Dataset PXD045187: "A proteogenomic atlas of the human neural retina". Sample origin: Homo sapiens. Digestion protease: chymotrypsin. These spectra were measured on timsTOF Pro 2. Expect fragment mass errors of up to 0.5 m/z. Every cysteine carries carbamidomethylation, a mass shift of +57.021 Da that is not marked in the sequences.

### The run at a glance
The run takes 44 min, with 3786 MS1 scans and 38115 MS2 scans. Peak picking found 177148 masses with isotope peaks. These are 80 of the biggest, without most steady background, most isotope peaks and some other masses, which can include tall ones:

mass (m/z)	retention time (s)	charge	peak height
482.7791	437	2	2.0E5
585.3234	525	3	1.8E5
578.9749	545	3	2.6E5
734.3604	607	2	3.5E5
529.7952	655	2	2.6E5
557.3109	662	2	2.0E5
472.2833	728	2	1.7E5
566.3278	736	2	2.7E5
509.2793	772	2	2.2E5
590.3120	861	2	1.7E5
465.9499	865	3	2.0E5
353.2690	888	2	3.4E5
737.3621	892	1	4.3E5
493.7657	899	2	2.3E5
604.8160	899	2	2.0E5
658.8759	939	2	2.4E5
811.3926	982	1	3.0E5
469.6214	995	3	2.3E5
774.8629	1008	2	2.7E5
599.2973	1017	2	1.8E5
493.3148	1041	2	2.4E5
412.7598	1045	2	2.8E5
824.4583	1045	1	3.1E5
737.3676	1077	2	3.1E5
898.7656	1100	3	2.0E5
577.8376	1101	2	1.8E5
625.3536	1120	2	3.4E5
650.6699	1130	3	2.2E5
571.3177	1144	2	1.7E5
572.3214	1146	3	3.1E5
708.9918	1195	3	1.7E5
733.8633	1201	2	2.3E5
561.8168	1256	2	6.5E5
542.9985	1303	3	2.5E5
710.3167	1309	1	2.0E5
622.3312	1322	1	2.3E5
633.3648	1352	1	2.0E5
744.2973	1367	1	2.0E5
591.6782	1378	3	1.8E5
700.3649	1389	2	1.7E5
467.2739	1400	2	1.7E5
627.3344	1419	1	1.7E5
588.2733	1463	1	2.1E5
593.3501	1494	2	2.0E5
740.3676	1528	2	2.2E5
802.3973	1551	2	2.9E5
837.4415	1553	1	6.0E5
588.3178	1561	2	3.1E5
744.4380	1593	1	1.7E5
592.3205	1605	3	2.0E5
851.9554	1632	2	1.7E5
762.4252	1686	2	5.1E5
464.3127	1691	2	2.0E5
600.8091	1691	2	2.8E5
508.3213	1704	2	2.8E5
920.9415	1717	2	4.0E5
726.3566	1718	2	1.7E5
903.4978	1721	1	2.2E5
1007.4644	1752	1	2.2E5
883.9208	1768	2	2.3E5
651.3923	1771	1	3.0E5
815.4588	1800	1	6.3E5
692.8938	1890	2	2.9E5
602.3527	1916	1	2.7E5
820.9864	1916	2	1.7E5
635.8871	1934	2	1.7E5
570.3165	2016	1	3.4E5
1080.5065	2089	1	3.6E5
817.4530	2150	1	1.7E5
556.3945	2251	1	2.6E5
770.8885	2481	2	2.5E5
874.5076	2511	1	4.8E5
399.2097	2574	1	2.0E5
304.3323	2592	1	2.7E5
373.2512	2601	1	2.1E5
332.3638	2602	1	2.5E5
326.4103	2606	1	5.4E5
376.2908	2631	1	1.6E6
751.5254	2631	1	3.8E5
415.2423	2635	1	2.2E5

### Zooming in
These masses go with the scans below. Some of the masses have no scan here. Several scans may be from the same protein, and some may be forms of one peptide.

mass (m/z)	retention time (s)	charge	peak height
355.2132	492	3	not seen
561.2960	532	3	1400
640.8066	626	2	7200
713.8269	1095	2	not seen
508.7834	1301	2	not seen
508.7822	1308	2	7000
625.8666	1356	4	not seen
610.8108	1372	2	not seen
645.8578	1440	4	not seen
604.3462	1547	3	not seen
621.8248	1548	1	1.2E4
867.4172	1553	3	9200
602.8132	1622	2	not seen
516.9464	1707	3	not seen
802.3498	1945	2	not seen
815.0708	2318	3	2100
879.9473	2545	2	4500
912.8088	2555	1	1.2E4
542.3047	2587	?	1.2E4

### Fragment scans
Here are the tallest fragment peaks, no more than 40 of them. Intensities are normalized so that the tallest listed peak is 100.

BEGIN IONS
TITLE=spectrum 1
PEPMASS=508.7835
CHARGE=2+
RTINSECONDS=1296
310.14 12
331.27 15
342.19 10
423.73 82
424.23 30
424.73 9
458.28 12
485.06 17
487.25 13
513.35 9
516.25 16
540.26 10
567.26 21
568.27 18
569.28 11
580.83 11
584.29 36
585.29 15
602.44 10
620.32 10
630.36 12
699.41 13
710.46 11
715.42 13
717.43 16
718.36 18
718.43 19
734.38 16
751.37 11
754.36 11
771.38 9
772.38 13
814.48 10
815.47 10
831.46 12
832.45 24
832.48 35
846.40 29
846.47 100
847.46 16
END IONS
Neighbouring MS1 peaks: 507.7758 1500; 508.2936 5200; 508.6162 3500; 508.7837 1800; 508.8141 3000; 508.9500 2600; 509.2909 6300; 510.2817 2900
Fragment matches:
- 331.27: y3
- 602.44: y6
- 717.43: y7
- 846.47: y8
- 423.73: y8²⁺
- 516.25: b5
- 699.41: y7-H2O
- 847.46: y8 isotope
Best match: AVEDTVAAKL (99%)
Source protein: Ketimine reductase mu-crystallin (CRYM, Q14894)

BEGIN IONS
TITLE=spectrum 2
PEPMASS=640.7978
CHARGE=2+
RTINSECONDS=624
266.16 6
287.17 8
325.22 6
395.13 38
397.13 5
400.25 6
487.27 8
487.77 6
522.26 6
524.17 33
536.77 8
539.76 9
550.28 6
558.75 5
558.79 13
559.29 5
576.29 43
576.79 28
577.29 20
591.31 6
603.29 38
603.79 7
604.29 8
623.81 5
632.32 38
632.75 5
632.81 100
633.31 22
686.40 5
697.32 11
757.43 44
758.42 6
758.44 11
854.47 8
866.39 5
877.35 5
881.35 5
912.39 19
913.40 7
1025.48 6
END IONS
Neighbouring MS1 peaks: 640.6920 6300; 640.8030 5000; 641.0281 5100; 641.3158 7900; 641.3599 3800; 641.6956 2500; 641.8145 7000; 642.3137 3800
Fragment matches: none made
Best match: not identified

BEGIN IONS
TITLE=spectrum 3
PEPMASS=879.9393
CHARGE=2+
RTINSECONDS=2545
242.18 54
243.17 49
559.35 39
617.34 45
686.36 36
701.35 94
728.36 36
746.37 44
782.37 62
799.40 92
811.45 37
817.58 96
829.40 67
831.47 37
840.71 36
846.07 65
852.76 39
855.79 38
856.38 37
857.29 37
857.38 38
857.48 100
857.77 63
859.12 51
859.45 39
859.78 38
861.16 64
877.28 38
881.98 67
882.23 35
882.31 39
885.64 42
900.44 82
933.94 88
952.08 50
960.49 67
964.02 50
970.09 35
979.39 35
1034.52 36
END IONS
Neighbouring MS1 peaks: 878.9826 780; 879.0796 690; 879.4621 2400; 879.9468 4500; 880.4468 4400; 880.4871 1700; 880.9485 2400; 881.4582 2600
Fragment matches:
- 617.34: y5
- 746.37: y6
- 859.45: y7
- 960.49: y8
- 686.36: b6
- 799.40: b7
- 900.44: b8
- 242.18: y2-H2O
Best match: QDLTNNITLEDLEQL (90%)
Source protein: Astrocytic phosphoprotein PEA-15 (PEA15, Q15121)

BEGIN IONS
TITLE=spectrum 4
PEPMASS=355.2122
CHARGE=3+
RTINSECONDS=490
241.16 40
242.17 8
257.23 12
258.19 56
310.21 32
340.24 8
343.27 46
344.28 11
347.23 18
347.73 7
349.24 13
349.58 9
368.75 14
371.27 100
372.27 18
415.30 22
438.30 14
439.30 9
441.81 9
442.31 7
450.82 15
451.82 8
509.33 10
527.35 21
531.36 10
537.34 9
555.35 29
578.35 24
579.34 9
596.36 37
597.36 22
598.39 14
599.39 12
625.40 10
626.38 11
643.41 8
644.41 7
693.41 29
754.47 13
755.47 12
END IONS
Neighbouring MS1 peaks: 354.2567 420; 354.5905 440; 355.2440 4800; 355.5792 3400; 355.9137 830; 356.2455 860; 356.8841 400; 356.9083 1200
Fragment matches:
- 310.21: y2
- 438.30: y3
- 509.33: y4
- 596.36: y5
- 693.41: y6
- 347.23: y6²⁺
- 258.19: b2
- 371.27: b3
- 555.35: b5
- 626.38: b6
- 754.47: b7
- 441.81: b8²⁺
- 578.35: y5-H2O
- 241.16: b2-NH3
- 537.34: b5-H2O
- 368.75: b7-H2O²⁺
- 343.27: a3
- 349.24: precursor-H2O³⁺
- 372.27: b3 isotope
- 579.34: y5-H2O isotope
Best match: TRIPSAKKY (99%)
Source protein: Astrocytic phosphoprotein PEA-15 (PEA15, Q15121)

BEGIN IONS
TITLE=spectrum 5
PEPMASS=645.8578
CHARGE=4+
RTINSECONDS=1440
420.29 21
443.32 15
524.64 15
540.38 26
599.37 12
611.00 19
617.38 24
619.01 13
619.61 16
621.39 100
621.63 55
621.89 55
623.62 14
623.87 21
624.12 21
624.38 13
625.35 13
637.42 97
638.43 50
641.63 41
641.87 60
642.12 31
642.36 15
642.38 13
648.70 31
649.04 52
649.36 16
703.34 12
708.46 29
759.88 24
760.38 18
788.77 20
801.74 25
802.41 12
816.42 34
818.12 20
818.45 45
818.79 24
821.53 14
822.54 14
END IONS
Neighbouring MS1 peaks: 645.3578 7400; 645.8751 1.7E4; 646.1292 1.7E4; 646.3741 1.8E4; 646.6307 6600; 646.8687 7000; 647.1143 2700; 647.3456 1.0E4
Fragment matches:
- 443.32: y4
- 540.38: y5
- 637.42: y6
- 708.46: y7
- 821.53: y8
- 818.45: y21³⁺
- 703.34: b11²⁺
- 759.88: b12²⁺
- 816.42: b13²⁺
- 649.04: b16³⁺
- 621.39: precursor-H3PO4⁴⁺
- 641.63: precursor-H2O⁴⁺
- 638.43: y6 isotope
Best match: KDIIRQPS[Phospho]EEEIIKLAPPPKKA (85%)
Source protein: Astrocytic phosphoprotein PEA-15 (PEA15, Q15121)

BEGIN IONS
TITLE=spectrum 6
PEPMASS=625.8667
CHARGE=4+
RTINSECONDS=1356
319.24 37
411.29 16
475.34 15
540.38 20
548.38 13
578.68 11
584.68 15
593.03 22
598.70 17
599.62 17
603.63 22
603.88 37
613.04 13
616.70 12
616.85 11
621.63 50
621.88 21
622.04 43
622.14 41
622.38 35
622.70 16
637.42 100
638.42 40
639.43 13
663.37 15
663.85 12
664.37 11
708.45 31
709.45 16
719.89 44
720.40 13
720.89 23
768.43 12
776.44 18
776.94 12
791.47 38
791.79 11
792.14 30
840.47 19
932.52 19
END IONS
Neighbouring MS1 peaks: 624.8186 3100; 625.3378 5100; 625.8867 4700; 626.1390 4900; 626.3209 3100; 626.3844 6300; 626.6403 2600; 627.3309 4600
Against scan 5, the neutral mass is about 79.96 Da lighter. The peaks in common include that scan's y5, y6 and y7. Moved by the same mass, divided by the ion's charge: scan 5's b11²⁺ to 663.37, b12²⁺ to 719.89, b13²⁺ to 776.44, y21³⁺ to 791.47.
Fragment matches:
- 540.38: y5
- 637.42: y6
- 319.24: y6²⁺
- 708.45: y7
- 411.29: y8²⁺
- 475.34: y9²⁺
- 791.47: y21³⁺
- 663.37: b11²⁺
- 719.89: b12²⁺
- 776.44: b13²⁺
- 840.47: b14²⁺
- 598.70: b15³⁺ or b10²⁺
- 932.52: b16²⁺ or y9-NH3
- 621.63: precursor-H2O⁴⁺
- 638.42: y6 isotope
- 709.45: y7 isotope
Best match: KDIIRQPSEEEIIKLAPPPKKA (90%)
Source protein: Astrocytic phosphoprotein PEA-15 (PEA15, Q15121)

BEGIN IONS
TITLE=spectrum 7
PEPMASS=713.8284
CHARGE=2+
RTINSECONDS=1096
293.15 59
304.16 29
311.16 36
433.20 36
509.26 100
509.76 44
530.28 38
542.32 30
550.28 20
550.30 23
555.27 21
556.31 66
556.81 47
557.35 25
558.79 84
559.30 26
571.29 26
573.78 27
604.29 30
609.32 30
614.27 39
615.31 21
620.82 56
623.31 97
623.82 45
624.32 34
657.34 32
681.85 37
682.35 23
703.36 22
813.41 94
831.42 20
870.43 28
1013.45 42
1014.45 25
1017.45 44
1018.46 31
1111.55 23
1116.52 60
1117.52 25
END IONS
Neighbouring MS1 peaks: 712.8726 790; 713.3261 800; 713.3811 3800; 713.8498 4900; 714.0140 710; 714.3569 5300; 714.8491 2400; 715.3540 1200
Fragment matches:
- 311.16: y2
- 614.27: y5
- 1013.45: y9
- 571.29: y10²⁺
- 620.82: y11²⁺
- 542.32: b5
- 657.34: b6
- 813.41: b8
- 870.43: b9
- 1017.45: b10
- 509.26: b10²⁺
- 1116.52: b11
- 558.79: b11²⁺
- 623.31: b12²⁺
- 1014.45: y9 isotope
- 1018.46: b10 isotope
- 1117.52: b11 isotope
Best match: ADVQKDGVGM[Oxidation]VEY (99%)
Source protein: Serine/arginine-rich splicing factor 9 (SRSF9, Q13242)

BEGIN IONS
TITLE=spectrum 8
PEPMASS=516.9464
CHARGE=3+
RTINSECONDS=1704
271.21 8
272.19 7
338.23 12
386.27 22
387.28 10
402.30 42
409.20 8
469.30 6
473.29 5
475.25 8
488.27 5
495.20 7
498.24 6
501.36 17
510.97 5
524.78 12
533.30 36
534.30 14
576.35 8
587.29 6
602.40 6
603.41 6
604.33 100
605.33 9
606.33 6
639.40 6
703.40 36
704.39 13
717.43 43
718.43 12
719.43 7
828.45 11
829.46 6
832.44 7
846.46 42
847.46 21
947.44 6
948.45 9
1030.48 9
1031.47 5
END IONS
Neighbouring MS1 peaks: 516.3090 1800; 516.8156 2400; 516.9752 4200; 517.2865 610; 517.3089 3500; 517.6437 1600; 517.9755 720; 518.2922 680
Compared with scan 1, this peptide measures about 532.26 Da heavier. The peaks in common include scan 1's y6, y7 and y8.
Fragment matches:
- 402.30: y4
- 501.36: y5
- 602.40: y6
- 717.43: y7
- 846.46: y8
- 386.27: b4
- 533.30: b5
- 604.33: b6
- 703.40: b7
- 832.44: b8
- 947.44: b9
- 524.78: b10²⁺
- 828.45: y8-H2O
- 587.29: b6-NH3
- 1030.48: b10-H2O
- 576.35: a6
- 510.97: precursor-H2O³⁺
- 534.30: b5 isotope
- 605.33: b6 isotope
- 704.39: b7 isotope
- 718.43: y7 isotope
- 847.46: y8 isotope
Best match: KSLGM[Oxidation]AVEDTVAAKL (99%)
Source protein: Ketimine reductase mu-crystallin (CRYM, Q14894)

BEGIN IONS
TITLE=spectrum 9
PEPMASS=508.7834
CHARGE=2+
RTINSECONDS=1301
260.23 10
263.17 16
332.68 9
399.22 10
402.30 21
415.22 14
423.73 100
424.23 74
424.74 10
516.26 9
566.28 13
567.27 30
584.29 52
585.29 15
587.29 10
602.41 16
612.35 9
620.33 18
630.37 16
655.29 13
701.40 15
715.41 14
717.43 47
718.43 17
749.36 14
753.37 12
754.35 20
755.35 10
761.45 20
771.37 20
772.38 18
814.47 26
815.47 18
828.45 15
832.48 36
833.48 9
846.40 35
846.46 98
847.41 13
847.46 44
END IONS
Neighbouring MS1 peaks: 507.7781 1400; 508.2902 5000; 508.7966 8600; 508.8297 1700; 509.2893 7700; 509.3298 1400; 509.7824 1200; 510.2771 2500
The same precursor as scan 1 and at about the same time. Recurring here: scan 1's b5, y6, y7, y8 and y8²⁺.
Fragment matches:
- 260.23: y2
- 402.30: y4
- 602.41: y6
- 717.43: y7
- 846.46: y8
- 423.73: y8²⁺
- 415.22: b4
- 516.26: b5
- 828.45: y8-H2O
- 587.29: a6
- 718.43: y7 isotope
- 847.41: y8 isotope
Best match: AVEDTVAAKL (99%)
Source protein: Ketimine reductase mu-crystallin (CRYM, Q14894)

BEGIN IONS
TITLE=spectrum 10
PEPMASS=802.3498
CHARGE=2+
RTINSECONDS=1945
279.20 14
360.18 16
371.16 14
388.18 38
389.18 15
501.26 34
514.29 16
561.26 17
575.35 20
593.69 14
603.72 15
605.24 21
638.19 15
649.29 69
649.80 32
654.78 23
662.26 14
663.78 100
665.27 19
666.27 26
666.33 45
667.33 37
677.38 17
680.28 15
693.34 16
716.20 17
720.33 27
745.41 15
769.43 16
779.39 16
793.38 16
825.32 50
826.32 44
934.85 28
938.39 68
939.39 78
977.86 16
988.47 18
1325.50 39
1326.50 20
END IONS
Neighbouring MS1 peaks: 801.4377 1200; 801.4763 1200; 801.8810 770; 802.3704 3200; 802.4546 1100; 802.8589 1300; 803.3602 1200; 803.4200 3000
Fragment matches:
- 279.20: y2
- 666.33: y6
- 779.39: y7
- 605.24: b5
- 662.26: b6
- 825.32: b7
- 938.39: b8
- 1325.50: b12
- 561.26: y5-H2O
- 649.29: y6-NH3
- 793.38: precursor-H2O²⁺
- 1326.50: b12 isotope
Best match: DMDKDGYISNGELF (90%)
Source protein: Calcineurin subunit B type 1 (PPP3R1, P63098) (or a close relative)

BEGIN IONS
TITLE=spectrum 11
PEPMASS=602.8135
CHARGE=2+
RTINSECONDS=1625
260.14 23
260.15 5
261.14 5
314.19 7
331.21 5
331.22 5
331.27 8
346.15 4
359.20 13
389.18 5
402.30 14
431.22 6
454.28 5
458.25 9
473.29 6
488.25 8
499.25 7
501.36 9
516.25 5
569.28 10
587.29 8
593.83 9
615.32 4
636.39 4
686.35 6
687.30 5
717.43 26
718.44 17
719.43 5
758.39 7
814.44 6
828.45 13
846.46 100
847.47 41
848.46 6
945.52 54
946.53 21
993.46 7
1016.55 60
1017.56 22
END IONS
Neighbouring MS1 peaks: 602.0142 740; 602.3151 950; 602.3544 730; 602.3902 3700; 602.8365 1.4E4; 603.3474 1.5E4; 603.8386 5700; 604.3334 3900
Compared with scan 1, this peptide measures about 188.06 Da heavier. Shared peaks include scan 1's y3, y7 and y8.
Fragment matches:
- 331.27: y3
- 402.30: y4
- 501.36: y5
- 717.43: y7
- 846.46: y8
- 945.52: y9
- 473.29: y9²⁺
- 1016.55: y10
- 359.20: b4
- 488.25: b5
- 314.19: y3-NH3
- 828.45: y8-H2O
- 686.35: b7-H2O
- 260.14: b3 or y2
- 593.83: precursor-H2O²⁺
- 847.47: y8 isotope
- 946.53: y9 isotope
- 1017.56: y10 isotope
Best match: GMAVEDTVAAKL (99%)
Source protein: Ketimine reductase mu-crystallin (CRYM, Q14894)

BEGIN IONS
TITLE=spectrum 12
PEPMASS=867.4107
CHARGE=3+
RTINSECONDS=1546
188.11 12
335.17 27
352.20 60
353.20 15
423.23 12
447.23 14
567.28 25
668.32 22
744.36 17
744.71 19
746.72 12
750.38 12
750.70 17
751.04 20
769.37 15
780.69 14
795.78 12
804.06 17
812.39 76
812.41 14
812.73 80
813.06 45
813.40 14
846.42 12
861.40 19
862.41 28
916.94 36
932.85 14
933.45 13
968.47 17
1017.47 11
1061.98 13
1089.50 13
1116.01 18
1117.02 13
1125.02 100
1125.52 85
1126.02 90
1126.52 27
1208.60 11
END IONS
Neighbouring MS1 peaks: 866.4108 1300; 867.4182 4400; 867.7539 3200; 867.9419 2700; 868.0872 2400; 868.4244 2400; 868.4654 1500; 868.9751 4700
Fragment matches:
- 352.20: y2
- 423.23: y3
- 567.28: y5
- 668.32: y6
- 769.37: y7
- 447.23: b4
- 1017.47: b18²⁺
- 1089.50: b20²⁺
- 1125.02: b21²⁺
- 750.70: b21³⁺
- 812.73: b22³⁺
- 1116.01: b21-H2O²⁺
- 188.11: a2
- 795.78: y21³⁺ or b14²⁺
- 861.40: precursor-H2O³⁺
- 353.20: y2 isotope
Best match: KSACKEDIPSEKSEEITTGSAWF (90%)
Source protein: Astrocytic phosphoprotein PEA-15 (PEA15, Q15121)

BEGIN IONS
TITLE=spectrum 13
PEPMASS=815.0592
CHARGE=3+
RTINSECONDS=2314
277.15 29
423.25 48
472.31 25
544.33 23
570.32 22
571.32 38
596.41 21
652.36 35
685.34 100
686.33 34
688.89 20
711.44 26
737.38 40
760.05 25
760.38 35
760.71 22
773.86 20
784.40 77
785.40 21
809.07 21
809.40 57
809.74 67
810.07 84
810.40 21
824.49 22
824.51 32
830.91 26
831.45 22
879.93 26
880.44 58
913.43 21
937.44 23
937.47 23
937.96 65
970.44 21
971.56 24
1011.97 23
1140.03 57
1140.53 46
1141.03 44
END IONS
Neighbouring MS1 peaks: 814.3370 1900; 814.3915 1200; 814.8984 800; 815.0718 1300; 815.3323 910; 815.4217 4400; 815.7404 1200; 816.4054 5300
Fragment matches:
- 423.25: y3
- 570.32: y4
- 685.34: y5
- 784.40: y6
- 913.43: y7
- 970.44: y8
- 571.32: y10²⁺
- 596.41: b5
- 711.44: b6
- 824.51: b7
- 971.56: b8
- 879.93: b16²⁺
- 937.47: b17²⁺
- 1140.03: b20²⁺
- 760.38: b20³⁺
- 277.15: y2-H2O
- 809.40: precursor-H2O³⁺
- 686.33: y5 isotope
- 785.40: y6 isotope
Best match: VQRVIDIFDTDGNGEVDFKEF (99%)
Source protein: Calcineurin subunit B type 1 (PPP3R1, P63098)

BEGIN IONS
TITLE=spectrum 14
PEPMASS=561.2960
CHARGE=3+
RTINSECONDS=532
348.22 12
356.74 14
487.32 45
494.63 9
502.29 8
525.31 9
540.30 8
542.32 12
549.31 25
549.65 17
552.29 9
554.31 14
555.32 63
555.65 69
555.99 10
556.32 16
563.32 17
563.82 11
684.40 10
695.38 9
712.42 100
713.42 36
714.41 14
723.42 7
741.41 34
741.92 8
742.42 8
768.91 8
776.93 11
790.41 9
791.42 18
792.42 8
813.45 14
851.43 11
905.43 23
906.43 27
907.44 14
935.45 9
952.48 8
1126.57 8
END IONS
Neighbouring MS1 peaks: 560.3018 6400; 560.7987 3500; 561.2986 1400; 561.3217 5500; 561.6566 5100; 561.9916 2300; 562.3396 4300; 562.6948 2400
Fragment matches:
- 487.32: y4
- 712.42: y6
- 356.74: y6²⁺
- 813.45: y7
- 563.32: y10²⁺
- 494.63: y13³⁺
- 776.93: y14²⁺
- 695.38: y6-NH3
- 554.31: y10-H2O²⁺
- 540.30: b5-NH3
- 723.42: b7-H2O
- 851.43: b8-H2O
- 952.48: b9-H2O
- 525.31: b10-H2O²⁺
- 741.41: b7 or y13²⁺
- 555.65: precursor-H2O³⁺
- 713.42: y6 isotope
Best match: EADLKPSQTPQPKDK (90%)
Source protein: Receptor expression-enhancing protein 6 (REEP6, Q96HR9)

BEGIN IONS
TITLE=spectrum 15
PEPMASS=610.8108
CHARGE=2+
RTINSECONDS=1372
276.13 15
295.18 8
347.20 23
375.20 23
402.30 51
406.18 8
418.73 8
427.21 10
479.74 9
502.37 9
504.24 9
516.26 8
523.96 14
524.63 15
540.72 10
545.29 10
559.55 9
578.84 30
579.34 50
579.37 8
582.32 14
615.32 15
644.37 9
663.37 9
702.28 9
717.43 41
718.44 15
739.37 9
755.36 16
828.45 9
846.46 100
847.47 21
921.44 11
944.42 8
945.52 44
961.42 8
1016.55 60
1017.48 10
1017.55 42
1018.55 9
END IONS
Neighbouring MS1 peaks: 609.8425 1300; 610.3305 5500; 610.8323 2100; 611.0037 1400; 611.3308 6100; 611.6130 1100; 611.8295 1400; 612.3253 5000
Relative to scan 11, this peptide measures about 15.99 Da heavier. The peaks in common include scan 11's y4, y7, y8, y9 and y10. Shifted by that mass: scan 11's b4 to 375.20, b5 to 504.24.
Fragment matches:
- 402.30: y4
- 717.43: y7
- 846.46: y8
- 945.52: y9
- 1016.55: y10
- 582.32: y11²⁺
- 276.13: b3
- 375.20: b4
- 504.24: b5
- 961.42: b10
- 545.29: b11²⁺
- 828.45: y8-H2O
- 702.28: b7-H2O
- 347.20: a4
- 718.44: y7 isotope
- 847.47: y8 isotope
- 1017.48: y10 isotope
Best match: GM[Oxidation]AVEDTVAAKL (99%)
Source protein: Ketimine reductase mu-crystallin (CRYM, Q14894)

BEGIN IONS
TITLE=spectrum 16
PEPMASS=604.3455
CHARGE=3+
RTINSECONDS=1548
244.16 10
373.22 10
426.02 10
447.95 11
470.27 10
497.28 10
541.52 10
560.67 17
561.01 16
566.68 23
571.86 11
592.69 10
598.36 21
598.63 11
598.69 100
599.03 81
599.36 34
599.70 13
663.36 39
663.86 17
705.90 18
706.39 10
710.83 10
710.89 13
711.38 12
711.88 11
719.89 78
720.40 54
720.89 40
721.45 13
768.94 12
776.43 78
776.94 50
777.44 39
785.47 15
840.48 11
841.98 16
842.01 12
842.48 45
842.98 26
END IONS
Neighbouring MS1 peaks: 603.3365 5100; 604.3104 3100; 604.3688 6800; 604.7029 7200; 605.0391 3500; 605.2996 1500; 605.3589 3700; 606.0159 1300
Against scan 6, this peptide measures about 689.42 Da lighter. Shared peaks include that scan's b11²⁺, b12²⁺, b13²⁺ and b14²⁺.
Fragment matches:
- 373.22: y3
- 841.98: y14²⁺
- 244.16: b2
- 470.27: b4
- 599.03: b10²⁺
- 663.36: b11²⁺
- 719.89: b12²⁺
- 776.43: b13²⁺
- 840.48: b14²⁺
- 710.89: b12-H2O²⁺
Best match: KDIIRQPSEEEIIKL (99%)
Source protein: Astrocytic phosphoprotein PEA-15 (PEA15, Q15121)

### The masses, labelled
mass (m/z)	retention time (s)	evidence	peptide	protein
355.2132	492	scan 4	TRIPSAKKY	PEA15
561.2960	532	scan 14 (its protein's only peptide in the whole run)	EADLKPSQTPQPKDK	REEP6 (rests on one peptide)
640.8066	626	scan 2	unassigned	-
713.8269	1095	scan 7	ADVQKDGVGM[Oxidation]VEY	SRSF9
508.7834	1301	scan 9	AVEDTVAAKL	CRYM
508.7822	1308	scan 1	AVEDTVAAKL	CRYM
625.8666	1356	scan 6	KDIIRQPSEEEIIKLAPPPKKA	PEA15
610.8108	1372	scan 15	GM[Oxidation]AVEDTVAAKL	CRYM
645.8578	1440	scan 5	KDIIRQPS[Phospho]EEEIIKLAPPPKKA	PEA15
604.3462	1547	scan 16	KDIIRQPSEEEIIKL	PEA15
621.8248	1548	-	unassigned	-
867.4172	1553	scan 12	KSACKEDIPSEKSEEITTGSAWF	PEA15
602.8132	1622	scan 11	GMAVEDTVAAKL	CRYM
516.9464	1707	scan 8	KSLGM[Oxidation]AVEDTVAAKL	CRYM
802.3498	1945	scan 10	DMDKDGYISNGELF	PPP3R1 (or a close relative)
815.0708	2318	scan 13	VQRVIDIFDTDGNGEVDFKEF	PPP3R1
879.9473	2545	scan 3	QDLTNNITLEDLEQL	PEA15
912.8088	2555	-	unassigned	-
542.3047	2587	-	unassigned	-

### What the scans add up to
- Scans 1, 8, 9, 11 and 15: 3 peptides of Ketimine reductase mu-crystallin (CRYM, Q14894). These scans cover residues 291-305 of its 314 residues.
- Scans 3, 4, 5, 6, 12 and 16: 5 peptides of Astrocytic phosphoprotein PEA-15 (PEA15, Q15121). These scans cover residues 9-46 and 100-130 of its 130 residues.
- Scans 10 and 13: 2 peptides of Calcineurin subunit B type 1 (PPP3R1, P63098). These scans cover residues 55-75 and 100-113 of its 170 residues. 1 of the peptides could also come from a close relative.